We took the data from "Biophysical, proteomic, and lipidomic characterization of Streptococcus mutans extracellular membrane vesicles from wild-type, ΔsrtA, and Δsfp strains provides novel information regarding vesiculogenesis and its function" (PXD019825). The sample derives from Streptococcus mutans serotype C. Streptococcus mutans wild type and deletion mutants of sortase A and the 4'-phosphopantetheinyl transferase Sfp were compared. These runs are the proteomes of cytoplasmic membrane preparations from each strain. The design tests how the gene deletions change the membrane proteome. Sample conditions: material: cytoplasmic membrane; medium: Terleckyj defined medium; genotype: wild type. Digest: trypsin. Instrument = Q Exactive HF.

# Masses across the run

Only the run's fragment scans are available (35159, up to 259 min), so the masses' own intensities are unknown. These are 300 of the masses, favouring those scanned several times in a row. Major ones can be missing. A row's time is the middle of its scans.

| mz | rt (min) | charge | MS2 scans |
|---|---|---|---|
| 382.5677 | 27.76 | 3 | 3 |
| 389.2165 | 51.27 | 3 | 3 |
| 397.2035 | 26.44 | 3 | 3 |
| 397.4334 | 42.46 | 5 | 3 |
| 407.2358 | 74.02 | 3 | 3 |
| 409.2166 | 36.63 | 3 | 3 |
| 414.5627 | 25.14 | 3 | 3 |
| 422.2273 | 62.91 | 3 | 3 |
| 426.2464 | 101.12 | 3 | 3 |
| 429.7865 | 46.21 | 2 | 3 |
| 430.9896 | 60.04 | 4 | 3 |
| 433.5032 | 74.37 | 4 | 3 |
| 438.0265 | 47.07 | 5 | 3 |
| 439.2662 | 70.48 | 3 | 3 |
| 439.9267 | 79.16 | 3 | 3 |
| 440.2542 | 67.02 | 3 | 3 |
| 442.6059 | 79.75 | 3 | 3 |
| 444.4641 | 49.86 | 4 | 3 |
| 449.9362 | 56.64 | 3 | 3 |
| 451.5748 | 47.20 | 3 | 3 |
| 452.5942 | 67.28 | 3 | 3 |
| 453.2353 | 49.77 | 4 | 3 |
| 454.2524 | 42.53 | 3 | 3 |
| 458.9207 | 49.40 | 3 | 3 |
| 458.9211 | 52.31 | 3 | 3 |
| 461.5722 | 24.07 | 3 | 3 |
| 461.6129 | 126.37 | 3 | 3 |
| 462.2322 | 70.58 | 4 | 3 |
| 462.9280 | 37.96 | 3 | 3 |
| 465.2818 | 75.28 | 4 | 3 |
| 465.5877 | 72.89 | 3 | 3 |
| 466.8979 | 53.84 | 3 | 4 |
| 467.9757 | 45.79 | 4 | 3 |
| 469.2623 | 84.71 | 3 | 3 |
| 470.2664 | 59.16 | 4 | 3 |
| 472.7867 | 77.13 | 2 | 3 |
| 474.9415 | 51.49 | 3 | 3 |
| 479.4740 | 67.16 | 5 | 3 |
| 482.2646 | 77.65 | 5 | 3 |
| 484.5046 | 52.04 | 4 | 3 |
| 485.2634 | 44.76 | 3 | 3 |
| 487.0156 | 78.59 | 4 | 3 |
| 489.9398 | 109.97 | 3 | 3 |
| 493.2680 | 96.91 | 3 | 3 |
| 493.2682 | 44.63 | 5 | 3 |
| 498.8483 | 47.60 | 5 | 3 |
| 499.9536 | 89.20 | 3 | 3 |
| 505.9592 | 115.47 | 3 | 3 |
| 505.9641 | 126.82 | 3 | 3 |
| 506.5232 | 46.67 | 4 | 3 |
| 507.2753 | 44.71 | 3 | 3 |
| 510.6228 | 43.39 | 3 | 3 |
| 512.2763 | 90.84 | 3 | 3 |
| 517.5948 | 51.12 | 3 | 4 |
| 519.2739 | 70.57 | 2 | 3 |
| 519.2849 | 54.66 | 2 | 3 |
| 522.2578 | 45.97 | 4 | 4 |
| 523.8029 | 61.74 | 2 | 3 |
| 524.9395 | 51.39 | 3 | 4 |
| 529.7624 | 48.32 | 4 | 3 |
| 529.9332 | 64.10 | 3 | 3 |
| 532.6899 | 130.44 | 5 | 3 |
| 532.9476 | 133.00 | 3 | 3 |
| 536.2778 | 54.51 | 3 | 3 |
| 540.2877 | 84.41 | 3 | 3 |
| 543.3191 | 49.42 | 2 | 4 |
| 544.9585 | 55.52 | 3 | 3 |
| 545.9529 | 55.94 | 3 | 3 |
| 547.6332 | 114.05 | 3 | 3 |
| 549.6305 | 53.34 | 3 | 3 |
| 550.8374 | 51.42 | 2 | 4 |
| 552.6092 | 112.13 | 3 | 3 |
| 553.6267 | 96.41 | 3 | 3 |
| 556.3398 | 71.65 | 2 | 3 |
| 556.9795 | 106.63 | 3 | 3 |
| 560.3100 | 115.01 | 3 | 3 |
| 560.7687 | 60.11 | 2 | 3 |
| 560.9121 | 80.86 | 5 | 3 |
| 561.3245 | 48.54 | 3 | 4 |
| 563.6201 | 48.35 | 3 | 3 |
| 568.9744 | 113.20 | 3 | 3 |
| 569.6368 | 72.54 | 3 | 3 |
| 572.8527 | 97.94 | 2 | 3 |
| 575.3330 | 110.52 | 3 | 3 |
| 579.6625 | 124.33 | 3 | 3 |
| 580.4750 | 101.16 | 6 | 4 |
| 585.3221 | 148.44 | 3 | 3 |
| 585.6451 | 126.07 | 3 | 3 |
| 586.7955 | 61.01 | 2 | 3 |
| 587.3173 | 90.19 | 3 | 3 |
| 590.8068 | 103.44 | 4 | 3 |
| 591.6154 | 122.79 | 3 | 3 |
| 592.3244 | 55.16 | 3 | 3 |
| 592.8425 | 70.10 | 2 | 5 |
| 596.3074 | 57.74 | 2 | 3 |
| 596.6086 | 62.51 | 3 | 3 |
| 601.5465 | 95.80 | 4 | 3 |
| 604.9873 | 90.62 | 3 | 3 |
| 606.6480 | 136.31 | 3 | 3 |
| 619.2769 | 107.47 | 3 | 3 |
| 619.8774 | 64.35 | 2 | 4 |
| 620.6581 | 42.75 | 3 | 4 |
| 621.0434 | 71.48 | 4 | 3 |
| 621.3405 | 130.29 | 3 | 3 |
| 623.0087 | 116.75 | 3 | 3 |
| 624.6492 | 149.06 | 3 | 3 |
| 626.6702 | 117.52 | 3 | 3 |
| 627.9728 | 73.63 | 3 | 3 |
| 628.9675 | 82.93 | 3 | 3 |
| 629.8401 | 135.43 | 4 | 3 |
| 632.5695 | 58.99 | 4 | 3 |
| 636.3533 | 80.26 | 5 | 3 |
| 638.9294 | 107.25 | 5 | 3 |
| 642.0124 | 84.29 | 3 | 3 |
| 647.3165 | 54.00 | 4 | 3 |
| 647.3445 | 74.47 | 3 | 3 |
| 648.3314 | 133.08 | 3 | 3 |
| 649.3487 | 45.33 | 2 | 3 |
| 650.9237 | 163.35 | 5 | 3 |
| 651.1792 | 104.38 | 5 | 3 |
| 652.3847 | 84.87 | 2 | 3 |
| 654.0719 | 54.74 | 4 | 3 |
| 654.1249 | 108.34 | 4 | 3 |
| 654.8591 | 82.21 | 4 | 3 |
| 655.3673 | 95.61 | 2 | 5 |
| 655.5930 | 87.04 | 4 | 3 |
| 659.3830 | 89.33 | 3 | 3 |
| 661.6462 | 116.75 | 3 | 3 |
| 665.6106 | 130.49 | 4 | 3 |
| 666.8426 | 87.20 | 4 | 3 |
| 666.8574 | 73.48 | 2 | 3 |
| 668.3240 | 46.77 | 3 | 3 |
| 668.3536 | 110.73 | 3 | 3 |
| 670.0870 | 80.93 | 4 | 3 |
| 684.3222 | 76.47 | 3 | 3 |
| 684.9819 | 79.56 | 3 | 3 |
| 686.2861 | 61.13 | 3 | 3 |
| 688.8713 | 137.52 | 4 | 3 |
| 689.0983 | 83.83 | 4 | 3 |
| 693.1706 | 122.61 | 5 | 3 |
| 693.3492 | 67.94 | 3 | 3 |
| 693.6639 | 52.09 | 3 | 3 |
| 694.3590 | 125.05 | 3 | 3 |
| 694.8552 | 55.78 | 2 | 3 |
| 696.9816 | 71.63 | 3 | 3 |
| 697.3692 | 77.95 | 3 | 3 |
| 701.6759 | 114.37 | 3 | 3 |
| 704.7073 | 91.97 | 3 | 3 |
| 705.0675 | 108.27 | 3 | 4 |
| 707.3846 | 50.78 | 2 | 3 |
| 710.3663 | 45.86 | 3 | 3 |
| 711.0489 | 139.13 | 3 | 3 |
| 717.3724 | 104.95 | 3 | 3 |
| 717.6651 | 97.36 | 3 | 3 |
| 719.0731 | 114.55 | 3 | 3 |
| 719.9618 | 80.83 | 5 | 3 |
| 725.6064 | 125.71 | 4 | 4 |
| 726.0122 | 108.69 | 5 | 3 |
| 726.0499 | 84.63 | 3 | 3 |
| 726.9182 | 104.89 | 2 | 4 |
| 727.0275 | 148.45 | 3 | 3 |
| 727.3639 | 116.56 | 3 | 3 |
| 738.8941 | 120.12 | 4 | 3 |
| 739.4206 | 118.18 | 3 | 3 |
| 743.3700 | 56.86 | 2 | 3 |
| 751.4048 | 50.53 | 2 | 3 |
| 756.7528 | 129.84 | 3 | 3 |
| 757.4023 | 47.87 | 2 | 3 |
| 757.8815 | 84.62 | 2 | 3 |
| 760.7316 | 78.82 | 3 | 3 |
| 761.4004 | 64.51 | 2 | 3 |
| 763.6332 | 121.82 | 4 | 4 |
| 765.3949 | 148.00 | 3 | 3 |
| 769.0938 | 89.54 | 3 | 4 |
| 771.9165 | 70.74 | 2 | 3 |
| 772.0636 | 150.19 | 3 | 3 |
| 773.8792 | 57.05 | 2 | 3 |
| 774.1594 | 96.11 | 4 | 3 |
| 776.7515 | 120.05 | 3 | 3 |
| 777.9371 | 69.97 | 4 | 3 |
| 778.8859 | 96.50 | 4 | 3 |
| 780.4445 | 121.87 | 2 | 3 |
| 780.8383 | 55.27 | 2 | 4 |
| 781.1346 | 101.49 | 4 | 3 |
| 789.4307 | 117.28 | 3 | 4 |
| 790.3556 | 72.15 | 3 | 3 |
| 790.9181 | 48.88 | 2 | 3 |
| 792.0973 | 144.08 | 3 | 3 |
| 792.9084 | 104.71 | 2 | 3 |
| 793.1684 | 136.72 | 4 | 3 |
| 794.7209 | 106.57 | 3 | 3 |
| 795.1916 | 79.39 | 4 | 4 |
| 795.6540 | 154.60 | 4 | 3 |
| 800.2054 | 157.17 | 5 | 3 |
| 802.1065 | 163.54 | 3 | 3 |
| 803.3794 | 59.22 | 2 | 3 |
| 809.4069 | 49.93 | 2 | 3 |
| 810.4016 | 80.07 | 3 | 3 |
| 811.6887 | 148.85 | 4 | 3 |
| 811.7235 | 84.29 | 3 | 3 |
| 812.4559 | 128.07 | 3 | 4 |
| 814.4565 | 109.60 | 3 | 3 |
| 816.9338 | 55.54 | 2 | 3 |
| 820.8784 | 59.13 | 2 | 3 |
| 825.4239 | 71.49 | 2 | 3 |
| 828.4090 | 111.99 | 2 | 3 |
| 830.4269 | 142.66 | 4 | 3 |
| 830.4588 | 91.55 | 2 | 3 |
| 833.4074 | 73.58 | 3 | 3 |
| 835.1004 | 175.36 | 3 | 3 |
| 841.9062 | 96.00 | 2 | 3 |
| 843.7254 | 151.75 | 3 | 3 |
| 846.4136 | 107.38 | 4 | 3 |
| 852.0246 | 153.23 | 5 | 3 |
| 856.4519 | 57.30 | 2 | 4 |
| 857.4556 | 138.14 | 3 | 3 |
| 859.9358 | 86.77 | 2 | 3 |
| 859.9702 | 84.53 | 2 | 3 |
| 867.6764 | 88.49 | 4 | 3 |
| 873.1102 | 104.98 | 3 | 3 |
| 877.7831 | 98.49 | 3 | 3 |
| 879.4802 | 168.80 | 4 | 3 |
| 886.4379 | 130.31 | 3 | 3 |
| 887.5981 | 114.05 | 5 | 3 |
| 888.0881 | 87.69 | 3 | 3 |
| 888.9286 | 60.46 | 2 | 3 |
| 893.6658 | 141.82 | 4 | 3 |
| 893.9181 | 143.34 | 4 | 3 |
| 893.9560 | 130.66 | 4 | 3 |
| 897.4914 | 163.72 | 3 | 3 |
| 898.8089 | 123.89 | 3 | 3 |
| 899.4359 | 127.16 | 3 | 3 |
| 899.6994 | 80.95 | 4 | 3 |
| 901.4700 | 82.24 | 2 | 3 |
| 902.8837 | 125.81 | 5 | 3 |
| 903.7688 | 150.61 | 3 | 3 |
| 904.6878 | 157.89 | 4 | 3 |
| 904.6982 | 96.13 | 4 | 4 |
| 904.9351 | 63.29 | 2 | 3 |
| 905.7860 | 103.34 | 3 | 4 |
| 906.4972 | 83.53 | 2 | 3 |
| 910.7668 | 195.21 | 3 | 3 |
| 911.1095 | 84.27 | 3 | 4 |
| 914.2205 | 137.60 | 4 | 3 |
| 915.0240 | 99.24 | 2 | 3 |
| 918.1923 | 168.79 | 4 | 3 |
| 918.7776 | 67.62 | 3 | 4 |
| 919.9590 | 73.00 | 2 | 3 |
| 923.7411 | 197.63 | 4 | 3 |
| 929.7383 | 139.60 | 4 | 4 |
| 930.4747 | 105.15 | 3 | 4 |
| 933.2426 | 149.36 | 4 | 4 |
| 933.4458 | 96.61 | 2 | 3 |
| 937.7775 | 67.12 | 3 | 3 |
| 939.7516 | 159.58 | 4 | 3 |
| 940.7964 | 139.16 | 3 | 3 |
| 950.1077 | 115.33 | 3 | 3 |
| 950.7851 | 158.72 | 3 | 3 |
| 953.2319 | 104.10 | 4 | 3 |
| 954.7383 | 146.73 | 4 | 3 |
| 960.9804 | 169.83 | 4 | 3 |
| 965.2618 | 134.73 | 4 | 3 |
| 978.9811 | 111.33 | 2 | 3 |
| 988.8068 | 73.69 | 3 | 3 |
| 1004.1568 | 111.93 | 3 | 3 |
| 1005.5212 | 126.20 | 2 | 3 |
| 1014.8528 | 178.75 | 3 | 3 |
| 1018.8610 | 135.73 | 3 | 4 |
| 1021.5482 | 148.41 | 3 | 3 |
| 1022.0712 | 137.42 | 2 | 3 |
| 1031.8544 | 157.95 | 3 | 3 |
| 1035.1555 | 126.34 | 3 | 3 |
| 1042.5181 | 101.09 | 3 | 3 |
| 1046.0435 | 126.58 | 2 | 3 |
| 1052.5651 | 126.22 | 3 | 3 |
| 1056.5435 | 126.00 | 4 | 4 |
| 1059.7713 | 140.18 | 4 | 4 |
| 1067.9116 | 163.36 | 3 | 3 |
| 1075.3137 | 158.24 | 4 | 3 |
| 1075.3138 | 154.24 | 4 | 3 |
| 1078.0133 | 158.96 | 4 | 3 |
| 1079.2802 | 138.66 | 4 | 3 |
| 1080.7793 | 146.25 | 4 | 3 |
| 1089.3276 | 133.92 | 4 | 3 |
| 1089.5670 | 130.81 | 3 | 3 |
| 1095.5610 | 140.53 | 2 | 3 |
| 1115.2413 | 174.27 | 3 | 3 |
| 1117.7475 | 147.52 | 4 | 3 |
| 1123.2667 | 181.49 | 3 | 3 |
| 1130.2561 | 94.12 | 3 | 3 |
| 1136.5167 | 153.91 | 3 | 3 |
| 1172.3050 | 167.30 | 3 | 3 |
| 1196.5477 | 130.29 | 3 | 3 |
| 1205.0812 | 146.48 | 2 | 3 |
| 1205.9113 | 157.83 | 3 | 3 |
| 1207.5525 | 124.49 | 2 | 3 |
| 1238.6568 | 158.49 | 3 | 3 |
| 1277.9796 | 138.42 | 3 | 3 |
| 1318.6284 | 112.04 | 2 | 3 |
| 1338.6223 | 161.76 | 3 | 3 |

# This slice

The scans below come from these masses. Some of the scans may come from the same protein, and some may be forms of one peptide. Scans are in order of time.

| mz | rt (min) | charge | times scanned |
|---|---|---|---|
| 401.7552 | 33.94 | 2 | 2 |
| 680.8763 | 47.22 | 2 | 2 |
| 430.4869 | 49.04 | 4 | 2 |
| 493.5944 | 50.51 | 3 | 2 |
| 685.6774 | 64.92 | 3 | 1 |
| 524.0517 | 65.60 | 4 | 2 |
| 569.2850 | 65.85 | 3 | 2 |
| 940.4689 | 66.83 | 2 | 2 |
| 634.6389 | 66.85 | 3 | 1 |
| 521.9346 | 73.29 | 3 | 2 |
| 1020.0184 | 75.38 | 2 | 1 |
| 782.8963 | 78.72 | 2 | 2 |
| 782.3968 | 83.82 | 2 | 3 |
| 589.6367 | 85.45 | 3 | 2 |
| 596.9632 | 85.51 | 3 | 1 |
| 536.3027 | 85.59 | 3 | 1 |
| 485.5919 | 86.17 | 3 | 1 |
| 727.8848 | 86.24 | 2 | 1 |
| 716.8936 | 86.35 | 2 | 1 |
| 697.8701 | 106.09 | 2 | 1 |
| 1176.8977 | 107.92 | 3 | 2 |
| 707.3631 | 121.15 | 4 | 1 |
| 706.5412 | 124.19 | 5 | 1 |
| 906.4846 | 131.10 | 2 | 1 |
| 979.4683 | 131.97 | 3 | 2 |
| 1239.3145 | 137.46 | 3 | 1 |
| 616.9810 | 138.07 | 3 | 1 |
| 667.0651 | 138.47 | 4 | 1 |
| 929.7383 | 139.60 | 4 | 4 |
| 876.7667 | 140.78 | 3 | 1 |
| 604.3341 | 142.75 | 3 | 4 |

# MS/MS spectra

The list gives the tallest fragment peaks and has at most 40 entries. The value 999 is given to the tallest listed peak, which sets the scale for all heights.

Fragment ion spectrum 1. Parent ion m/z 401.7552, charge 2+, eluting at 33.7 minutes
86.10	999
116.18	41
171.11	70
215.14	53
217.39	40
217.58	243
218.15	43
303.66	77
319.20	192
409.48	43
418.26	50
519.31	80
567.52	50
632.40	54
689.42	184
Call: LGLTVTAK
Confidence: almost certain, 99%
Other candidates: n/a
From: Pyruvate kinase (pykF, Q8DTX7)
Identified fragments: [(86.10, "imm. L/I"), (171.11, "b(2)"), (218.15, "y(2)"), (319.20, "y(3)"), (418.26, "y(4)"), (519.31, "y(5)"), (632.40, "y(6)"), (689.42, "y(7)")]

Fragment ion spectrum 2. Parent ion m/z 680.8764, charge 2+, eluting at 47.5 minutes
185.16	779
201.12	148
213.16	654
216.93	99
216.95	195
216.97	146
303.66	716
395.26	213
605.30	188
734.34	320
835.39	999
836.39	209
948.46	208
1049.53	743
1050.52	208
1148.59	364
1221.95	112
Call: LVVTITESGNTAR
Confidence: almost certain, 99%
Other candidates: n/a
From: Pyruvate kinase (pykF, Q8DTX7)
Identified fragments: [(185.16, "a(2)"), (201.12, "int VT"), (213.16, "b(2)"), (395.26, "b(4)-H2O"), (605.30, "y(6)"), (734.34, "y(7)"), (835.39, "y(8)"), (948.46, "y(9)"), (1049.53, "y(10)"), (1148.59, "y(11)")]

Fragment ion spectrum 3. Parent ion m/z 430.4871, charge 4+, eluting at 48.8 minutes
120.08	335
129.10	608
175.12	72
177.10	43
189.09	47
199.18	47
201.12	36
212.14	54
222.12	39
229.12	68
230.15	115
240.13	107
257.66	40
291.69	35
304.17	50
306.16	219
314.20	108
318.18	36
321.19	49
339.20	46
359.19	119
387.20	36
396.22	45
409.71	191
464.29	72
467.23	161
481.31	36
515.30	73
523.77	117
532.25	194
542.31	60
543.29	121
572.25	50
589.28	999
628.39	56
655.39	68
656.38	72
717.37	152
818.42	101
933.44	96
Call: QKVGFLLDTKGPEMR
Confidence: almost certain, 99%
Other candidates: n/a
From: Pyruvate kinase (pykF, Q8DTX7)
Identified fragments: [(120.08, "b(2)-H2O²⁺"), (175.12, "y(1)"), (201.12, "int LD-CO"), (212.14, "int TK-H2O"), (229.12, "int LD"), (230.15, "int TK"), (240.13, "b(2)-NH3"), (304.17, "int VGF"), (306.16, "y(2)"), (318.18, "int GFL"), (339.20, "b(3)-NH3"), (359.19, "y(6)²⁺"), (396.22, "b(4)-NH3"), (409.71, "y(7)²⁺"), (467.23, "y(8)²⁺"), (523.77, "y(9)²⁺"), (532.25, "y(4)"), (542.31, "b(5)-H2O"), (543.29, "b(5)-NH3"), (572.25, "y(5)-NH3"), (589.28, "y(5)"), (655.39, "b(6)-H2O"), (656.38, "b(6)-NH3"), (717.37, "y(6)"), (818.42, "y(7)"), (933.44, "y(8)")]

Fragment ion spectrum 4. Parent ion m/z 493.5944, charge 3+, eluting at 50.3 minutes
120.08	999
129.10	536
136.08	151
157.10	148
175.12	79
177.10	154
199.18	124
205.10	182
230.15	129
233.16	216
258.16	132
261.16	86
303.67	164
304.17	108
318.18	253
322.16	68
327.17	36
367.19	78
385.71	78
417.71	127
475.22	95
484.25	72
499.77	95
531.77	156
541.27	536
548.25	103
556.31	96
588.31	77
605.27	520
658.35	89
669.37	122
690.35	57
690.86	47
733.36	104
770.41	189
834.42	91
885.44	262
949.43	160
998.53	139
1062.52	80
Call: VGFLLDTKGPEM(ox)R
Confidence: almost certain, 99%
Other candidates: n/a
From: Pyruvate kinase (pykF, Q8DTX7)
Identified fragments: [(120.08, "imm. F"), (129.10, "a(2)"), (157.10, "b(2)"), (175.12, "y(1)"), (177.10, "int GF-CO"), (205.10, "int GF"), (230.15, "int TK"), (233.16, "int FL-CO"), (258.16, "y(2)-CH4SO"), (261.16, "int FL"), (304.17, "b(3)"), (318.18, "int GFL"), (322.16, "y(2)"), (367.19, "y(6)²⁺"), (385.71, "y(7)-CH4SO²⁺"), (417.71, "y(7)²⁺"), (475.22, "y(8)²⁺"), (484.25, "y(4)-CH4SO"), (499.77, "y(9)-CH4SO²⁺"), (531.77, "y(9)²⁺"), (541.27, "y(5)-CH4SO"), (548.25, "y(4)"), (556.31, "y(10)-CH4SO²⁺"), (588.31, "y(10)²⁺"), (605.27, "y(5)"), (658.35, "y(12)-CH4SO²⁺"), (669.37, "y(6)-CH4SO"), (690.35, "y(12)²⁺"), (733.36, "y(6)"), (770.41, "y(7)-CH4SO"), (834.42, "y(7)"), (885.44, "y(8)-CH4SO"), (949.43, "y(8)"), (998.53, "y(9)-CH4SO"), (1062.52, "y(9)")]

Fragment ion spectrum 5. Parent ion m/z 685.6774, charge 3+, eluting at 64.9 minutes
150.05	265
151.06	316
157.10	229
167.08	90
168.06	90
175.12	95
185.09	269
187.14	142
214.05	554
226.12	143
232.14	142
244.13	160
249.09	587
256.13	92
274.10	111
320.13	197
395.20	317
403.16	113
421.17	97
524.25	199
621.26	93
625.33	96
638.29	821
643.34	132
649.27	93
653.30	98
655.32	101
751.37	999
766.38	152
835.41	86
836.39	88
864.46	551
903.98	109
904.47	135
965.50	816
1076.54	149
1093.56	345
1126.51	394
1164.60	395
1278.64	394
Call: TM(ox)ATIDKNAQTLLNEYGR
Confidence: almost certain, 99%
Other candidates: n/a
From: Pyruvate kinase (pykF, Q8DTX7)
Identified fragments: [(175.12, "y(1)"), (185.09, "b(2)-CH4SO"), (232.14, "y(2)"), (244.13, "int DK"), (249.09, "b(2)"), (256.13, "b(3)-CH4SO"), (320.13, "b(3)"), (395.20, "y(3)"), (403.16, "b(4)-H2O"), (421.17, "b(4)"), (524.25, "y(4)"), (621.26, "y(5)-NH3"), (638.29, "y(5)"), (751.37, "y(6)"), (864.46, "y(7)"), (965.50, "y(8)"), (1076.54, "y(9)-NH3"), (1093.56, "y(9)"), (1164.60, "y(10)"), (1278.64, "y(11)")]

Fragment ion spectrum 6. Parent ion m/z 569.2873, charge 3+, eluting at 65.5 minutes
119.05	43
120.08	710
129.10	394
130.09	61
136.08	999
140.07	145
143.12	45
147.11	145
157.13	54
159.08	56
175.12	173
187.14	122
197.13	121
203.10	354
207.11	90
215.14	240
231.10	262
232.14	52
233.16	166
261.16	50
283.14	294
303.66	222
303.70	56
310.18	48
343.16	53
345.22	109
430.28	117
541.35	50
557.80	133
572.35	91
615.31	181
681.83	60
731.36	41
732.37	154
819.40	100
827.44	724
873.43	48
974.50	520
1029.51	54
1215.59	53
Call: TELFADGIKEYEYK
Confidence: highly likely, 90%
Other candidates: n/a
From: a variant or close relative of Pyruvate kinase (pykF, Q8DTX7)
Identified fragments: [(120.08, "imm. F"), (129.10, "y(1)-H2O"), (130.09, "y(1)-NH3"), (136.08, "imm. Y"), (147.11, "y(1)"), (203.10, "a(2)"), (231.10, "b(2)"), (310.18, "y(2)"), (681.83, "y(11)²⁺"), (1029.51, "y(8)"), (1215.59, "y(10)")]

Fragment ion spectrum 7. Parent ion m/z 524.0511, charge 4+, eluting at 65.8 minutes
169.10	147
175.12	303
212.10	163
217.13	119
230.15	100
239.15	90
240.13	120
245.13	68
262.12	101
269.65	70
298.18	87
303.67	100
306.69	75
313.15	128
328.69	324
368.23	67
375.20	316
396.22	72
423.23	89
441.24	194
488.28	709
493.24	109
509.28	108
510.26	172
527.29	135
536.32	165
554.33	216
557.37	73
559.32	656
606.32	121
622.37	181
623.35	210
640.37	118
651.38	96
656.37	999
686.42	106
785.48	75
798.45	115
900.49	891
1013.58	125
Call: QKGVNIPNTKIPFPALAER
Confidence: almost certain, 99%
Other candidates: n/a
From: Pyruvate kinase (pykF, Q8DTX7)
Identified fragments: [(169.10, "int PA"), (175.12, "y(1)"), (212.10, "int PN"), (217.13, "int PF-CO"), (230.15, "int TK"), (239.15, "b(2)-H2O"), (240.13, "b(2)-NH3"), (245.13, "int PF"), (313.15, "int PNT"), (328.69, "y(6)²⁺"), (375.20, "y(3)"), (396.22, "b(4)-NH3"), (441.24, "int PNTK"), (488.28, "y(4)"), (509.28, "b(5)-H2O"), (510.26, "b(5)-NH3"), (527.29, "b(5)"), (554.33, "int PNTKI"), (559.32, "y(5)"), (622.37, "b(6)-H2O"), (623.35, "b(6)-NH3"), (640.37, "b(6)"), (651.38, "int PNTKIP"), (656.37, "y(6)"), (900.49, "y(8)"), (1013.58, "y(9)")]

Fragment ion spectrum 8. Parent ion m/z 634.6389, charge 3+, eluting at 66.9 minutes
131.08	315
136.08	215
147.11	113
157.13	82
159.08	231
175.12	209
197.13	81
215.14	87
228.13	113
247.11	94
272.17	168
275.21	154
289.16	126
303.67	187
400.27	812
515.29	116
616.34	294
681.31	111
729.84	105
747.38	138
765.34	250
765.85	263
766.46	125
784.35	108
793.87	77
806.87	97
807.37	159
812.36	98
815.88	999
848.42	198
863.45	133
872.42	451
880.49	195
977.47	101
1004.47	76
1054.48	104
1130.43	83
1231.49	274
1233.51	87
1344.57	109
Call: not identified

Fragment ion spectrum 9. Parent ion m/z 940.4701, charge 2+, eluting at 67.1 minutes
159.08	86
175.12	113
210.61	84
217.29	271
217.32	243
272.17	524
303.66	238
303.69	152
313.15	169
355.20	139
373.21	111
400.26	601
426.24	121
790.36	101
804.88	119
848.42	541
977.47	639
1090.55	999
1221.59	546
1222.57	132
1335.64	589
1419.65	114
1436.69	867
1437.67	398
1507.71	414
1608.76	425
Call: SAITATNMLETMTDKPR
Confidence: almost certain, 99%
Other candidates: n/a
From: Pyruvate kinase (pykF, Q8DTX7)
Identified fragments: [(159.08, "b(2)"), (175.12, "y(1)"), (272.17, "y(2)"), (355.20, "b(4)-H2O"), (373.21, "b(4)"), (400.26, "y(3)"), (426.24, "b(5)-H2O"), (804.88, "b(15)²⁺"), (848.42, "y(7)"), (977.47, "y(8)"), (1090.55, "y(9)"), (1221.59, "y(10)"), (1335.64, "y(11)"), (1419.65, "y(12)-NH3"), (1436.69, "y(12)"), (1507.71, "y(13)"), (1608.76, "b(15)")]

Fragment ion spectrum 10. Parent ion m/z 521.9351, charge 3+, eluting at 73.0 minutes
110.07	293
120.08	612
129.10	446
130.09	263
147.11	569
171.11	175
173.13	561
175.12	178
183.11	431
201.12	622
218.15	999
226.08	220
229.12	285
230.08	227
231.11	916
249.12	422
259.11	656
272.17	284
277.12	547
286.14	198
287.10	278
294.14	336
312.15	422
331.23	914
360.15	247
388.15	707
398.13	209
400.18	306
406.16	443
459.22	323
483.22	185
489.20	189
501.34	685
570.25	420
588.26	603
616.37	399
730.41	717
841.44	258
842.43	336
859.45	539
Call: EFEVTVENDGIIAK
Confidence: almost certain, 99%
Other candidates: n/a
From: Pyruvate kinase (pykF, Q8DTX7)
Identified fragments: [(120.08, "imm. F"), (129.10, "y(1)-H2O"), (130.09, "y(1)-NH3"), (147.11, "y(1)"), (171.11, "int GI"), (201.12, "y(2)-NH3"), (218.15, "y(2)"), (229.12, "int EV"), (230.08, "int ND"), (249.12, "a(2)"), (259.11, "b(2)-H2O"), (277.12, "b(2)"), (286.14, "int DGI"), (287.10, "int NDG"), (331.23, "y(3)"), (388.15, "b(3)-H2O"), (400.18, "int NDGI"), (406.16, "b(3)"), (501.34, "y(5)"), (588.26, "b(5)-H2O"), (616.37, "y(6)"), (730.41, "y(7)"), (841.44, "y(8)-H2O"), (842.43, "y(8)-NH3"), (859.45, "y(8)")]

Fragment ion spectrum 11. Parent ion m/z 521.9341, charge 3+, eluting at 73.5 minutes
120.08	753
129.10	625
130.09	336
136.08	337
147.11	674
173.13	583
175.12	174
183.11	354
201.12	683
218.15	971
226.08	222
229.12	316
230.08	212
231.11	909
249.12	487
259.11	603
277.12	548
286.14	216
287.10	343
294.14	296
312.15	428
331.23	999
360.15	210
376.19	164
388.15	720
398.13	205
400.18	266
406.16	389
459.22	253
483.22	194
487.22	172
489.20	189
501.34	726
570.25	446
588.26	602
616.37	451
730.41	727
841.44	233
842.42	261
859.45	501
The same precursor as scan 10. Shared peaks include that scan's b(3), y(1), y(2), y(3), y(5), y(6), y(7) and y(8).
Call: EFEVTVENDGIIAK
Confidence: almost certain, 99%
Other candidates: n/a
From: Pyruvate kinase (pykF, Q8DTX7)
Identified fragments: [(120.08, "imm. F"), (129.10, "y(1)-H2O"), (130.09, "y(1)-NH3"), (147.11, "y(1)"), (201.12, "y(2)-NH3"), (218.15, "y(2)"), (229.12, "int EV"), (230.08, "int ND"), (249.12, "a(2)"), (259.11, "b(2)-H2O"), (277.12, "b(2)"), (286.14, "int DGI"), (287.10, "int NDG"), (331.23, "y(3)"), (376.19, "int FEV"), (388.15, "b(3)-H2O"), (400.18, "int NDGI"), (406.16, "b(3)"), (487.22, "b(4)-H2O"), (501.34, "y(5)"), (588.26, "b(5)-H2O"), (616.37, "y(6)"), (730.41, "y(7)"), (841.44, "y(8)-H2O"), (842.42, "y(8)-NH3"), (859.45, "y(8)")]

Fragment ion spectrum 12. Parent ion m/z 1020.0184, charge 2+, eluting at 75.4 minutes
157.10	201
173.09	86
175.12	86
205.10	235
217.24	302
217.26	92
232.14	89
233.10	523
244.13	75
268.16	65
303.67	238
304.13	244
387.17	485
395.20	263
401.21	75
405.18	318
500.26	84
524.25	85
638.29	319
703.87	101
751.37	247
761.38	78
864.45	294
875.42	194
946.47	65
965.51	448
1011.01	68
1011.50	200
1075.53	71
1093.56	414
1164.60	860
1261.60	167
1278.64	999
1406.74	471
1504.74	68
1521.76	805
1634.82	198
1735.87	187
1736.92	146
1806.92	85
Against scan 5, this peptide measures about 15.99 Da lighter. Recurring here: scan 5's y(4), y(5), y(6), y(7), y(8), y(9), y(10) and y(11). Moved by the same mass: that scan's b(2) to 233.10, b(3) to 304.13, b(4) to 405.18.
Call: TMATIDKNAQTLLNEYGR
Confidence: almost certain, 99%
Other candidates: n/a
From: Pyruvate kinase (pykF, Q8DTX7)
Identified fragments: [(173.09, "int AT"), (175.12, "y(1)"), (205.10, "a(2)"), (232.14, "y(2)"), (233.10, "b(2)"), (244.13, "int DK"), (304.13, "b(3)"), (387.17, "b(4)-H2O"), (395.20, "y(3)"), (401.21, "int ATID"), (405.18, "b(4)"), (500.26, "b(5)-H2O"), (524.25, "y(4)"), (638.29, "y(5)"), (703.87, "y(12)²⁺"), (751.37, "y(6)"), (761.38, "b(7)"), (864.45, "y(7)"), (875.42, "b(8)"), (946.47, "b(9)"), (965.51, "y(8)"), (1011.01, "precursor-H2O²⁺"), (1011.50, "precursor-NH3²⁺"), (1093.56, "y(9)"), (1164.60, "y(10)"), (1261.60, "y(11)-NH3"), (1278.64, "y(11)"), (1406.74, "y(12)"), (1504.74, "y(13)-NH3"), (1521.76, "y(13)"), (1735.87, "y(15)"), (1806.92, "y(16)")]

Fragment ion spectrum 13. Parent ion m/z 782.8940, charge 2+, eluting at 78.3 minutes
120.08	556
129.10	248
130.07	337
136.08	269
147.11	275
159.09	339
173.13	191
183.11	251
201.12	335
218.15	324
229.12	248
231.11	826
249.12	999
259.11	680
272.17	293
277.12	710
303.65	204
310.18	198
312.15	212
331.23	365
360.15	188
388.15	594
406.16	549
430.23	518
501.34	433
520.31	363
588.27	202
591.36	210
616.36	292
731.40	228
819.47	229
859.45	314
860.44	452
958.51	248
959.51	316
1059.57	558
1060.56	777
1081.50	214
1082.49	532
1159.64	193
Compared with scan 10, the neutral mass is about 0.99 Da heavier. Shared peaks include scan 10's b(2), b(3), y(1), y(2), y(3), y(5) and y(6). Moved by the same mass: that scan's y(7) to 731.40, y(8) to 860.44.
Call: EFEVTVEN(deam)DGIIAK
Confidence: highly likely, 95%
Other candidates: n/a
From: Pyruvate kinase (pykF, Q8DTX7)
Identified fragments: [(120.08, "imm. F"), (129.10, "y(1)-H2O"), (147.11, "y(1)"), (201.12, "y(2)-NH3"), (218.15, "y(2)"), (229.12, "int EV"), (249.12, "a(2)"), (259.11, "b(2)-H2O"), (277.12, "b(2)"), (331.23, "y(3)"), (388.15, "b(3)-H2O"), (406.16, "b(3)"), (501.34, "y(5)"), (588.27, "b(5)-H2O"), (616.36, "y(6)"), (731.40, "y(7)"), (860.44, "y(8)"), (959.51, "y(9)"), (1060.56, "y(10)"), (1159.64, "y(11)")]

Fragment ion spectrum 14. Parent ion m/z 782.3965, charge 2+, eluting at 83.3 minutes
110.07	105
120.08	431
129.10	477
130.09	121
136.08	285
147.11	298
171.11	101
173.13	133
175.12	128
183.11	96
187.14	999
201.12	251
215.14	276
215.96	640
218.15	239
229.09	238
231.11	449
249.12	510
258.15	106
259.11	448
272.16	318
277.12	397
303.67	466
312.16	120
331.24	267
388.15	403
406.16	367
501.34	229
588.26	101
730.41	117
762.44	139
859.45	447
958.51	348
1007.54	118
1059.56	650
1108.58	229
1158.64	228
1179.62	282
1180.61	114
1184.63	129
The same neutral mass as scan 11, at another charge, but 10 min later. The peaks in common include that scan's b(2), b(3), y(1), y(2), y(3), y(5), y(7) and y(8).
Call: EFEVTVENDGIIAK
Confidence: almost certain, 99%
Other candidates: n/a
From: Pyruvate kinase (pykF, Q8DTX7)
Identified fragments: [(120.08, "imm. F"), (129.10, "y(1)-H2O"), (130.09, "y(1)-NH3"), (147.11, "y(1)"), (171.11, "int GI"), (201.12, "y(2)-NH3"), (218.15, "y(2)"), (249.12, "a(2)"), (259.11, "b(2)-H2O"), (277.12, "b(2)"), (331.24, "y(3)"), (388.15, "b(3)-H2O"), (406.16, "b(3)"), (501.34, "y(5)"), (588.26, "b(5)-H2O"), (730.41, "y(7)"), (859.45, "y(8)"), (958.51, "y(9)"), (1059.56, "y(10)"), (1158.64, "y(11)")]

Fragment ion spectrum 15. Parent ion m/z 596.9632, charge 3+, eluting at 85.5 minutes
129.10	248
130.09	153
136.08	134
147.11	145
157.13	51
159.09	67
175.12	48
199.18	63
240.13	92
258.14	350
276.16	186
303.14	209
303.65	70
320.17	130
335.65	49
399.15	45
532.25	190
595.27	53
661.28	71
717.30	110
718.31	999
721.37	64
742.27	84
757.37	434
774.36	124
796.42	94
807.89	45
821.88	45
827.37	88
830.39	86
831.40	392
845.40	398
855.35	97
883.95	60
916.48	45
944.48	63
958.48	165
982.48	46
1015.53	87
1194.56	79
Call: YRPDADILALTFDEK with a sodium ion in place of a proton (+21.982 Da); the site is not settled
Confidence: highly likely, 90%
Other candidates: n/a
From: Pyruvate kinase (pykF, Q8DTX7)
Identified fragments: [(129.10, "y(1)-H2O"), (130.09, "y(1)-NH3"), (136.08, "imm. Y"), (147.11, "y(1)"), (258.14, "y(2)-H2O"), (276.16, "y(2)"), (303.14, "b(2)-NH3"), (320.17, "b(2)"), (399.15, "int PDAD"), (532.25, "b(4)"), (661.28, "y(5)"), (718.31, "b(6)"), (757.37, "b(13)²⁺"), (774.36, "y(6)"), (821.88, "b(14)²⁺"), (831.40, "b(7)"), (845.40, "y(7)"), (916.48, "a(8)"), (944.48, "b(8)"), (958.48, "y(8)"), (1015.53, "b(9)")]

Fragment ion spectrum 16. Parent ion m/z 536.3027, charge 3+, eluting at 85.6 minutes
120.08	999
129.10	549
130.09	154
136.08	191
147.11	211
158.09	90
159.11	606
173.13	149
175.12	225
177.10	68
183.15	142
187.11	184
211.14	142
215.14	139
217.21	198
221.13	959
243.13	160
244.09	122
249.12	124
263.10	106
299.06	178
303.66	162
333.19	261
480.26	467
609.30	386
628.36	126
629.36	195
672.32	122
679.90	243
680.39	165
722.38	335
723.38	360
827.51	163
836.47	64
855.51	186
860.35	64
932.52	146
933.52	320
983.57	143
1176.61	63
Call: TFDFIRPLLQTQK
Confidence: highly likely, 90%
Other candidates: n/a
From: Adenosine deaminase (add, Q8DTN8)
Identified fragments: [(120.08, "imm. F"), (129.10, "y(1)-H2O"), (130.09, "y(1)-NH3"), (147.11, "y(1)"), (221.13, "a(2)"), (249.12, "b(2)"), (679.90, "y(11)²⁺"), (722.38, "b(12)-NH3²⁺"), (827.51, "y(7)")]

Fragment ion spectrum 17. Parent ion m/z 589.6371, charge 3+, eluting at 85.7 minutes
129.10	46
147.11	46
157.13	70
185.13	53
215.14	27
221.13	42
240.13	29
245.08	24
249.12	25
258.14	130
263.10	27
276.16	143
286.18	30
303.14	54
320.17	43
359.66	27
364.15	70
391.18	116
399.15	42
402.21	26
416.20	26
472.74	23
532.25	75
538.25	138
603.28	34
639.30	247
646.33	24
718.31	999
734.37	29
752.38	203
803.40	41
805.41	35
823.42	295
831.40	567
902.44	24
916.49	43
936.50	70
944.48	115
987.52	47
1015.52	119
Relative to scan 15, the neutral mass is about 21.98 Da lighter. The peaks in common include that scan's b(2), b(4), b(6), b(7), b(8), b(9), y(1) and y(2). Shifted by that mass: that scan's y(5) to 639.30, y(6) to 752.38, y(7) to 823.42, y(8) to 936.50.
Call: YRPDADILALTFDEK
Confidence: almost certain, 99%
Other candidates: n/a
From: Pyruvate kinase (pykF, Q8DTX7)
Identified fragments: [(129.10, "y(1)-H2O"), (147.11, "y(1)"), (157.13, "int LA-CO"), (185.13, "int LA"), (215.14, "int LT"), (221.13, "int TF-CO"), (245.08, "int DE"), (249.12, "int TF"), (258.14, "y(2)-H2O"), (263.10, "int FD"), (276.16, "y(2)"), (286.18, "int ALT"), (303.14, "b(2)-NH3"), (320.17, "b(2)"), (359.66, "b(6)²⁺"), (364.15, "int TFD"), (391.18, "y(3)"), (399.15, "int PDAD"), (416.20, "b(7)²⁺"), (472.74, "b(8)²⁺"), (532.25, "b(4)"), (538.25, "y(4)"), (603.28, "b(5)"), (639.30, "y(5)"), (718.31, "b(6)"), (734.37, "y(6)-H2O"), (752.38, "y(6)"), (803.40, "a(7)"), (805.41, "y(7)-H2O"), (823.42, "y(7)"), (831.40, "b(7)"), (916.49, "a(8)"), (936.50, "y(8)"), (944.48, "b(8)"), (987.52, "a(9)"), (1015.52, "b(9)")]

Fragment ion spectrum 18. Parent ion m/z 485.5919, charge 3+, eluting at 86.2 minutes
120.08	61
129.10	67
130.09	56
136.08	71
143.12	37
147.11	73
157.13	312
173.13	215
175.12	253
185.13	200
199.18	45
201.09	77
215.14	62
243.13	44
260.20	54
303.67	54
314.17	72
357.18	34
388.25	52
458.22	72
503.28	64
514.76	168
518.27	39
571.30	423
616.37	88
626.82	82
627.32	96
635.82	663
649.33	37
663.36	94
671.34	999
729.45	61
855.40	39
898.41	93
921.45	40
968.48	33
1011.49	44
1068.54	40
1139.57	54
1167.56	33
Call: IAELITEGANVFR, carrying a sodium ion in place of a proton (+21.982 Da) at an undetermined site
Confidence: highly likely, 90%
Other candidates: n/a
From: Pyruvate kinase (pykF, Q8DTX7)
Identified fragments: [(120.08, "imm. F"), (157.13, "a(2)"), (175.12, "y(1)"), (185.13, "b(2)"), (201.09, "int AE"), (215.14, "int IT"), (243.13, "int EL"), (303.67, "y(5)²⁺"), (314.17, "b(3)"), (458.22, "y(8)²⁺"), (514.76, "y(9)²⁺"), (518.27, "y(4)-NH3"), (571.30, "y(10)²⁺"), (626.82, "y(11)-H2O²⁺"), (627.32, "y(11)-NH3²⁺"), (635.82, "y(11)²⁺"), (663.36, "y(6)"), (671.34, "y(12)²⁺"), (898.41, "y(8)-NH3"), (1011.49, "y(9)-NH3")]

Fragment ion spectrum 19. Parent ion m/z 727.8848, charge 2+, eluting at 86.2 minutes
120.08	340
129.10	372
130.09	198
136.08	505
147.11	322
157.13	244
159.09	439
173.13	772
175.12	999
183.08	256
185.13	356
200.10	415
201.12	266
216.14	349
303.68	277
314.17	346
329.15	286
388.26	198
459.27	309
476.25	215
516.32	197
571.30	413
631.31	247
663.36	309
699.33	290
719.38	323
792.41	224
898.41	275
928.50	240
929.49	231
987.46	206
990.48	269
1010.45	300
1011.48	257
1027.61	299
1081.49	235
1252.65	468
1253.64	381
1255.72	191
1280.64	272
Call: no peptide assigned

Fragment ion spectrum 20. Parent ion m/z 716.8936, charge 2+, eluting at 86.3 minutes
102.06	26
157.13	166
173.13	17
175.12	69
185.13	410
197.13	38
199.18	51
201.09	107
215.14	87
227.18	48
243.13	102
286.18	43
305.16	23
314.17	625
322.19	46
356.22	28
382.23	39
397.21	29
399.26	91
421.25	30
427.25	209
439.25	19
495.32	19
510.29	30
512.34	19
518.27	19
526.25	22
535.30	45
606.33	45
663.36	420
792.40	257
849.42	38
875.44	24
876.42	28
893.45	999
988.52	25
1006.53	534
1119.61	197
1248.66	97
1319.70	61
Against scan 18, the neutral mass is about 21.98 Da lighter. The peaks in common include scan 18's b(2), b(3), y(1) and y(6).
Call: IAELITEGANVFR
Confidence: almost certain, 99%
Other candidates: n/a
From: Pyruvate kinase (pykF, Q8DTX7)
Identified fragments: [(102.06, "imm. E"), (157.13, "a(2)"), (175.12, "y(1)"), (185.13, "b(2)"), (197.13, "int IT-H2O"), (199.18, "int LI-CO"), (201.09, "int AE"), (215.14, "int IT"), (227.18, "int LI"), (243.13, "int EL"), (286.18, "a(3)"), (305.16, "y(2)-NH3"), (314.17, "b(3)"), (322.19, "y(2)"), (356.22, "int ELI"), (399.26, "a(4)"), (421.25, "y(3)"), (427.25, "b(4)"), (518.27, "y(4)-NH3"), (535.30, "y(4)"), (606.33, "y(5)"), (663.36, "y(6)"), (792.40, "y(7)"), (875.44, "y(8)-H2O"), (876.42, "y(8)-NH3"), (893.45, "y(8)"), (988.52, "y(9)-H2O"), (1006.53, "y(9)"), (1119.61, "y(10)"), (1248.66, "y(11)"), (1319.70, "y(12)")]

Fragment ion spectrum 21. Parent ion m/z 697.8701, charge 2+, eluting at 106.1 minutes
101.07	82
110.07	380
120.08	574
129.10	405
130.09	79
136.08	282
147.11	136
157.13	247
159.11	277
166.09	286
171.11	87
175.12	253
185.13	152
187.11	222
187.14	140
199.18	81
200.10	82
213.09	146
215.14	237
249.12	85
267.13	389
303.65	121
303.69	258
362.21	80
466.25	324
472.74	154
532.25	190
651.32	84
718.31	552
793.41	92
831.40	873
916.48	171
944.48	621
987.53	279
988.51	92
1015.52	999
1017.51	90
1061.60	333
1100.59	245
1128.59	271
Compared with scan 17, this peptide measures about 372.16 Da lighter. Recurring here: scan 17's b(4), b(6), b(7), b(8), b(8)²⁺ and b(9). Moved by the same mass: scan 17's y(4) to 166.09 (y(1) here), y(5) to 267.13 (y(2) here).
Call: YRPDADILALTF
Confidence: almost certain, 99%
Other candidates: n/a
From: Pyruvate kinase (pykF, Q8DTX7)
Identified fragments: [(120.08, "imm. F"), (136.08, "imm. Y"), (157.13, "int LA-CO"), (166.09, "y(1)"), (185.13, "int LA"), (187.14, "int LT-CO"), (213.09, "int PD"), (215.14, "int LT"), (249.12, "y(2)-H2O"), (267.13, "y(2)"), (362.21, "y(3)-H2O"), (472.74, "b(8)²⁺"), (532.25, "b(4)"), (718.31, "b(6)"), (831.40, "b(7)"), (916.48, "a(8)"), (944.48, "b(8)"), (987.53, "a(9)"), (1015.52, "b(9)")]

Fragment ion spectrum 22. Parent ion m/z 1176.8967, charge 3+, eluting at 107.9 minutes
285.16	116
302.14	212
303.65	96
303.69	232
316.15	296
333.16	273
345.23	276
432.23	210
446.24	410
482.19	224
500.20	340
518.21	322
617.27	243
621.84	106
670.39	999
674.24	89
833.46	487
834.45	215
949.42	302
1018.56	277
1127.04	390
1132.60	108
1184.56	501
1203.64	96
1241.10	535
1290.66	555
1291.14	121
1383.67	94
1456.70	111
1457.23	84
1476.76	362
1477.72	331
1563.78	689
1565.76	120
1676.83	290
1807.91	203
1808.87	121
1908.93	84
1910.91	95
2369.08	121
Call: SEVSDVFNAVIDGTDATMLSGESANGKYPVEAVR
Confidence: almost certain, 99%
Other candidates: n/a
From: Pyruvate kinase (pykF, Q8DTX7)
Identified fragments: [(285.16, "int NAV"), (302.14, "int VSD"), (316.15, "b(3)"), (333.16, "int FNA"), (345.23, "y(3)"), (432.23, "int VFNA"), (500.20, "b(5)-H2O"), (518.21, "b(5)"), (617.27, "b(6)"), (670.39, "y(6)"), (833.46, "y(7)"), (949.42, "b(9)"), (1018.56, "y(9)"), (1127.04, "y(22)²⁺"), (1132.60, "y(10)"), (1184.56, "y(23)²⁺"), (1203.64, "y(11)"), (1241.10, "y(24)²⁺"), (1290.66, "y(12)"), (1456.70, "y(28)²⁺"), (1476.76, "y(14)"), (1563.78, "y(15)"), (1676.83, "y(16)"), (1807.91, "y(17)"), (1908.93, "y(18)")]

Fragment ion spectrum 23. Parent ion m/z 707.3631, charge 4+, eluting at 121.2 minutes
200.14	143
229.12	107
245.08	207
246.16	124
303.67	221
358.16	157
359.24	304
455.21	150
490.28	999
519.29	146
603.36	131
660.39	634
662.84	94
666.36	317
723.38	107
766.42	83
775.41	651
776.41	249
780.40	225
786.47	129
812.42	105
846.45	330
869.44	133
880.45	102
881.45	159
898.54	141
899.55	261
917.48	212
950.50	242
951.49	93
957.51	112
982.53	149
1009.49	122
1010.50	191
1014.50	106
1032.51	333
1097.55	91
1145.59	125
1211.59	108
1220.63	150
Call: AKIENQQGIDNIDEIIDAADGIMIAR
Confidence: almost certain, 99%
Other candidates: n/a
From: Pyruvate kinase (pykF, Q8DTX7)
Identified fragments: [(200.14, "b(2)"), (245.08, "int DE"), (246.16, "y(2)"), (358.16, "int IDE"), (359.24, "y(3)"), (490.28, "y(4)"), (603.36, "y(5)"), (660.39, "y(6)"), (662.84, "b(12)²⁺"), (666.36, "b(6)-H2O"), (775.41, "y(7)"), (812.42, "b(7)"), (846.45, "y(8)"), (869.44, "b(8)"), (917.48, "y(9)"), (982.53, "b(9)"), (1014.50, "y(10)-H2O"), (1032.51, "y(10)"), (1097.55, "b(10)"), (1145.59, "y(11)"), (1211.59, "b(11)")]

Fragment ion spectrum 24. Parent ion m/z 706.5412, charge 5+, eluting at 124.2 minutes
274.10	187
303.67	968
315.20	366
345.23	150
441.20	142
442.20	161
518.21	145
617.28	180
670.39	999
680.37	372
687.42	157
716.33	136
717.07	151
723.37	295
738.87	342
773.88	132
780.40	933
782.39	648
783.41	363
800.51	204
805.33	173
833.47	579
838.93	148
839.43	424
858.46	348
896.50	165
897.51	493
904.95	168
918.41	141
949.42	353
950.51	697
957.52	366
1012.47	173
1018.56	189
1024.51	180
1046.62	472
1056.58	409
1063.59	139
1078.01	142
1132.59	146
The same neutral mass as scan 22, at another charge, but 16 min later. Shared peaks include that scan's b(5), b(6), b(9), y(3), y(6), y(9) and y(10).
Call: SEVSDVFNAVIDGTDATMLSGESANGKYPVEAVR
Confidence: highly likely, 90%
Other candidates: n/a
From: Pyruvate kinase (pykF, Q8DTX7)
Identified fragments: [(274.10, "int DGT"), (345.23, "y(3)"), (518.21, "b(5)"), (617.28, "b(6)"), (670.39, "y(6)"), (738.87, "y(14)²⁺"), (773.88, "y(15)-NH3²⁺"), (782.39, "y(15)²⁺"), (838.93, "y(16)²⁺"), (949.42, "b(9)"), (1018.56, "y(9)"), (1132.59, "y(10)")]

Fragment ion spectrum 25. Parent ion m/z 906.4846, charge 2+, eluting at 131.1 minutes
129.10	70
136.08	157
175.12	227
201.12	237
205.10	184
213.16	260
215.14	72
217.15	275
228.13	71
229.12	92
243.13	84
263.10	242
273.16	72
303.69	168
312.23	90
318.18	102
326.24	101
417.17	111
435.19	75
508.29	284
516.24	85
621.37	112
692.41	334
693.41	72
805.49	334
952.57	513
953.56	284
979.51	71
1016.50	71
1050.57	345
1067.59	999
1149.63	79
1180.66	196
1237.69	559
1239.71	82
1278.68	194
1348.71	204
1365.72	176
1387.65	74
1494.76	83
Call: FGLEQGLN(deam)FIAISFVR
Confidence: almost certain, 98%
Other candidates: n/a
From: Pyruvate kinase (pykF, Q8DTX7)
Identified fragments: [(175.12, "y(1)"), (201.12, "int IS"), (205.10, "b(2)"), (215.14, "int LE-CO"), (229.12, "int LN(deam)"), (243.13, "int LE"), (263.10, "int N(deam)F"), (318.18, "b(3)"), (508.29, "y(4)"), (621.37, "y(5)"), (692.41, "y(6)"), (805.49, "y(7)"), (952.57, "y(8)"), (1050.57, "y(9)-NH3"), (1067.59, "y(9)"), (1180.66, "y(10)"), (1237.69, "y(11)"), (1348.71, "y(12)-NH3")]

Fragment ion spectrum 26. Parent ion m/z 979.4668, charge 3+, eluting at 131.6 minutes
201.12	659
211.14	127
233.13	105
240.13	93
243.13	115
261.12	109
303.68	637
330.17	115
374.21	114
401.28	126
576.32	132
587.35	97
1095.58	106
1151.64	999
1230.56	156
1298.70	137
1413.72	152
Call: SLEFAGFDFAGNEHDFPPQEIADLIR picked at isotope +1
Confidence: about even, 50%
Other candidates: SLEFAGFDFAGN(deam)EHDFPPQEIADLIR - about even, 40%
A deamidated peptide is hard to tell from a heavier isotope of the unmodified one.
From: Adenosine deaminase (add, Q8DTN8)
Identified fragments under the best match: [(201.12, "b(2)"), (243.13, "int LE"), (330.17, "b(3)"), (401.28, "y(3)"), (576.32, "y(10)²⁺"), (587.35, "y(5)"), (1151.64, "y(10)"), (1298.70, "y(11)"), (1413.72, "y(12)")]

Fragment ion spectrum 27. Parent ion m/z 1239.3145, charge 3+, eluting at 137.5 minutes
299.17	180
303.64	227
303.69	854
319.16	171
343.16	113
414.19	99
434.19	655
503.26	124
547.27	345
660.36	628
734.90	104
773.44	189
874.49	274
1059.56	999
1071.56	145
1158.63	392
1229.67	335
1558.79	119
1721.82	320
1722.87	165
Call: QGIESTKDVIALNVAGGLDIYDDVAVGQTILIDDGK
Confidence: highly likely, 90%
Other candidates: n/a
From: Pyruvate kinase (pykF, Q8DTX7)
Identified fragments: [(299.17, "b(3)"), (319.16, "y(3)"), (343.16, "int GGLD"), (434.19, "y(4)"), (547.27, "y(5)"), (660.36, "y(6)"), (734.90, "b(14)²⁺"), (773.44, "y(7)"), (874.49, "y(8)"), (1059.56, "y(10)"), (1071.56, "b(10)"), (1158.63, "y(11)"), (1229.67, "y(12)"), (1558.79, "y(15)")]

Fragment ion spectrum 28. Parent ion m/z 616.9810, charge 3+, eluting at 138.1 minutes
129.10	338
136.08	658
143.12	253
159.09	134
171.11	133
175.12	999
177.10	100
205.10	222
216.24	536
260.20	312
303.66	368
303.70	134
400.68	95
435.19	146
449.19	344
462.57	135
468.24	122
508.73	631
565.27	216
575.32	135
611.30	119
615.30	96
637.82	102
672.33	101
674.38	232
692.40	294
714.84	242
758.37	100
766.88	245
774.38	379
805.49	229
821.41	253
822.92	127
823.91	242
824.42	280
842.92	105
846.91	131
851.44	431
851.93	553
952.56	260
Call: FGLEQGLNFIAISFVR, carrying a calcium ion in place of two protons (+37.947 Da) at an undetermined site
Confidence: about even, 40%
Other candidates: something else - about even, 60%
From: Pyruvate kinase (pykF, Q8DTX7), if the peptide is right
Identified fragments: [(175.12, "y(1)"), (177.10, "a(2)"), (205.10, "b(2)"), (611.30, "precursor-NH3³⁺"), (692.40, "y(6)"), (805.49, "y(7)"), (822.92, "y(14)²⁺"), (842.92, "y(15)-NH3²⁺"), (851.44, "y(15)²⁺"), (851.93, "y(15)²⁺+i"), (952.56, "y(8)")]

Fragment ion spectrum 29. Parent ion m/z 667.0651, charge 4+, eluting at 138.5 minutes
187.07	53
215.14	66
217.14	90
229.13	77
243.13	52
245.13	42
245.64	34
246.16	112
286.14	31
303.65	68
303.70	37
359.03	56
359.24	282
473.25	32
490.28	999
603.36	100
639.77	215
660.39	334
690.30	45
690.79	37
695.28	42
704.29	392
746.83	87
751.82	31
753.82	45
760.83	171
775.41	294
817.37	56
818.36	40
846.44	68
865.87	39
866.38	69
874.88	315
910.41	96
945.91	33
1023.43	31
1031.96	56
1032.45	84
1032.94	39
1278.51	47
Call: IENQQGIDNIDEIIDAADGIMIAR, carrying a calcium ion in place of two protons (+37.947 Da) at an undetermined site
Confidence: about even, 40%
Other candidates: something else - about even, 60%
From: Pyruvate kinase (pykF, Q8DTX7), if the peptide is right
Identified fragments: [(187.07, "int DA"), (215.14, "a(2)"), (217.14, "int IM-CO"), (229.13, "y(2)-NH3"), (243.13, "b(2)"), (245.13, "int IM"), (245.64, "y(4)²⁺"), (246.16, "y(2)"), (286.14, "int DGI"), (359.24, "y(3)"), (473.25, "y(4)-NH3"), (490.28, "y(4)"), (603.36, "y(5)"), (660.39, "y(6)"), (775.41, "y(7)")]

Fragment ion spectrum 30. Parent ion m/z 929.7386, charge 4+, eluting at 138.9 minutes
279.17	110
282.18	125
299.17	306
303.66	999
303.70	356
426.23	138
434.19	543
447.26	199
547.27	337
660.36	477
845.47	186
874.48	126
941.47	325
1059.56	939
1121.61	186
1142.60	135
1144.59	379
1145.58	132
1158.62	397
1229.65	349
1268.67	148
The same neutral mass as scan 27, at another charge. The peaks in common include scan 27's b(3), y(4), y(5), y(6), y(8), y(10), y(11) and y(12).
Call: QGIESTKDVIALNVAGGLDIYDDVAVGQTILIDDGK
Confidence: highly likely, 90%
Other candidates: n/a
From: Pyruvate kinase (pykF, Q8DTX7)
Identified fragments: [(299.17, "b(3)"), (434.19, "y(4)"), (547.27, "y(5)"), (660.36, "y(6)"), (874.48, "y(8)"), (941.47, "b(9)-NH3"), (1059.56, "y(10)"), (1142.60, "b(11)"), (1158.62, "y(11)"), (1229.65, "y(12)")]

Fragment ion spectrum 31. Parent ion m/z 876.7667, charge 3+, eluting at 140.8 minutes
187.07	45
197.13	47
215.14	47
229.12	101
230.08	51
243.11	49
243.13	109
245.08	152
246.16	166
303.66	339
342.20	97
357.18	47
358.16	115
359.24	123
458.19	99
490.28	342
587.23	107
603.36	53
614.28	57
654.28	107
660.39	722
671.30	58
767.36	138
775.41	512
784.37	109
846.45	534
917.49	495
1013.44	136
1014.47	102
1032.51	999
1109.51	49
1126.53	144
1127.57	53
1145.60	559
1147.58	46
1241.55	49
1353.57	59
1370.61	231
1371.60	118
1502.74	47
Compared with scan 23, this peptide measures about 198.15 Da lighter. The peaks in common include that scan's y(4), y(5), y(6), y(7), y(8), y(9), y(10) and y(11). Shifted by that mass: scan 23's b(7) to 614.28 (b(5) here), b(8) to 671.30 (b(6) here), b(9) to 784.37 (b(7) here), b(11) to 1013.44 (b(9) here).
Call: IEN(deam)QQGIDNIDEIIDAADGIMIAR
Confidence: about even, 50%
Other candidates: IENQ(deam)QGIDNIDEIIDAADGIMIAR - less likely, 30%; IENQQ(deam)GIDNIDEIIDAADGIMIAR - less likely, 20%
Too few site-determining ions to place the modification firmly.
From: Pyruvate kinase (pykF, Q8DTX7)
Identified fragments under the best match: [(187.07, "int DA"), (215.14, "a(2)"), (229.12, "int ID"), (230.08, "int DN"), (243.13, "b(2)"), (245.08, "int EN(deam)"), (246.16, "y(2)"), (342.20, "int IID"), (357.18, "int ADGI"), (358.16, "b(3)"), (359.24, "y(3)"), (458.19, "int DNID"), (490.28, "y(4)"), (603.36, "y(5)"), (614.28, "b(5)"), (654.28, "b(6)-NH3"), (660.39, "y(6)"), (671.30, "b(6)"), (767.36, "b(7)-NH3"), (775.41, "y(7)"), (784.37, "b(7)"), (846.45, "y(8)"), (917.49, "y(9)"), (1013.44, "b(9)"), (1032.51, "y(10)"), (1109.51, "b(10)-NH3"), (1126.53, "b(10)"), (1145.60, "y(11)"), (1241.55, "b(11)"), (1353.57, "b(12)-NH3"), (1370.61, "b(12)"), (1502.74, "y(14)")]

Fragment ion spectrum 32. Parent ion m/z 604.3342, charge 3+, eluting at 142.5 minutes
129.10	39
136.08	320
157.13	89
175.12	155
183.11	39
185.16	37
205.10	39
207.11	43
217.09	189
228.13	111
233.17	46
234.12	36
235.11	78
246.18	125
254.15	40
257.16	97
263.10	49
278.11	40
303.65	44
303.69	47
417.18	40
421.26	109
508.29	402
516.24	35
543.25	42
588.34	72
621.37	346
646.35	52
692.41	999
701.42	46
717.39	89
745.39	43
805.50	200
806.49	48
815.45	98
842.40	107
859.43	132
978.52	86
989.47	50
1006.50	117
Against scan 25, this peptide measures about 0.97 Da lighter. The peaks in common include scan 25's b(2), y(1), y(4), y(5), y(6) and y(7).
Call: FGLEQGLNFIAISFVR
Confidence: almost certain, 99%
Other candidates: n/a
From: Pyruvate kinase (pykF, Q8DTX7)
Identified fragments: [(175.12, "y(1)"), (205.10, "b(2)"), (207.11, "int SF-CO"), (228.13, "int LN"), (235.11, "int SF"), (257.16, "y(2)-NH3"), (421.26, "y(3)"), (508.29, "y(4)"), (621.37, "y(5)"), (692.41, "y(6)"), (745.39, "b(7)"), (805.50, "y(7)"), (842.40, "b(8)-NH3"), (859.43, "b(8)"), (989.47, "b(9)-NH3"), (1006.50, "b(9)")]

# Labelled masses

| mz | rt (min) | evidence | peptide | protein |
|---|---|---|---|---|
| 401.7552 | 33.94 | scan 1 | LGLTVTAK | pykF |
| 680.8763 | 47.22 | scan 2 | LVVTITESGNTAR | pykF |
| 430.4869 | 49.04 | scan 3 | QKVGFLLDTKGPEMR | pykF |
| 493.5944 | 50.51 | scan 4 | VGFLLDTKGPEM(ox)R | pykF |
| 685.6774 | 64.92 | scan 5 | TM(ox)ATIDKNAQTLLNEYGR | pykF |
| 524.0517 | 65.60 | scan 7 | QKGVNIPNTKIPFPALAER | pykF |
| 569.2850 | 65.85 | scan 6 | TELFADGIKEYEYK | a variant or close relative of pykF |
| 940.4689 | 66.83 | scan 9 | SAITATNMLETMTDKPR | pykF |
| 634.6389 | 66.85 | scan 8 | unlabelled | - |
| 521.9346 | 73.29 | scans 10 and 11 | EFEVTVENDGIIAK | pykF |
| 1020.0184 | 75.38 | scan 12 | TMATIDKNAQTLLNEYGR | pykF |
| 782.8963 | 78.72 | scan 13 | EFEVTVEN(deam)DGIIAK | pykF |
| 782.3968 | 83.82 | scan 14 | EFEVTVENDGIIAK | pykF |
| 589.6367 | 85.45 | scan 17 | YRPDADILALTFDEK | pykF |
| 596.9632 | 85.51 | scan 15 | YRPDADILALTFDEK and a sodium ion in place of a proton (+21.982 Da), position not fixed by the fragments | pykF |
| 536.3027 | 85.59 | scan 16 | TFDFIRPLLQTQK | add |
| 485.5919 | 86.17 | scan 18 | IAELITEGANVFR with a sodium ion in place of a proton (+21.982 Da) (unlocalised) | pykF |
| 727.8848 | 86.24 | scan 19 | unlabelled | - |
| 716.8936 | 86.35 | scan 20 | IAELITEGANVFR | pykF |
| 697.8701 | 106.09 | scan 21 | YRPDADILALTF | pykF |
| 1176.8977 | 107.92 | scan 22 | SEVSDVFNAVIDGTDATMLSGESANGKYPVEAVR | pykF |
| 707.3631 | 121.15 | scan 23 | AKIENQQGIDNIDEIIDAADGIMIAR | pykF |
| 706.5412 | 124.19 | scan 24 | SEVSDVFNAVIDGTDATMLSGESANGKYPVEAVR | pykF |
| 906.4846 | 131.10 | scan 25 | FGLEQGLN(deam)FIAISFVR | pykF |
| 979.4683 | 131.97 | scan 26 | SLEFAGFDFAGNEHDFPPQEIADLIR picked at isotope +1 (uncertain) | add |
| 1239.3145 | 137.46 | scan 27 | QGIESTKDVIALNVAGGLDIYDDVAVGQTILIDDGK | pykF |
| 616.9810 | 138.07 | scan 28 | FGLEQGLNFIAISFVR and a calcium ion in place of two protons (+37.947 Da), position not fixed by the fragments (only a guess) | pykF, if the peptide is right |
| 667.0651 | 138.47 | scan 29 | IENQQGIDNIDEIIDAADGIMIAR with a calcium ion in place of two protons (+37.947 Da) (unlocalised) (only a guess) | pykF, if the peptide is right |
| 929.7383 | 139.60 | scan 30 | QGIESTKDVIALNVAGGLDIYDDVAVGQTILIDDGK | pykF |
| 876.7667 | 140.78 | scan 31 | IEN(deam)QQGIDNIDEIIDAADGIMIAR (site uncertain) | pykF |
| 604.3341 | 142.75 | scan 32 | FGLEQGLNFIAISFVR | pykF |

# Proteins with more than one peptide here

- Scans 1, 2, 3, 4, 5, 6, 7, 9, 10, 11, 12, 13, 14, 15, 17, 18, 20, 21, 22, 23, 24, 25, 27, 30, 31 and 32: 17 peptides of Pyruvate kinase (pykF, Q8DTX7) or of its close relatives. Scans 28 and 29 may belong here too.
- Scans 16 and 26: 2 peptides of Adenosine deaminase (add, Q8DTN8). These scans cover residues 74-86 and 172-197 of its 349 residues.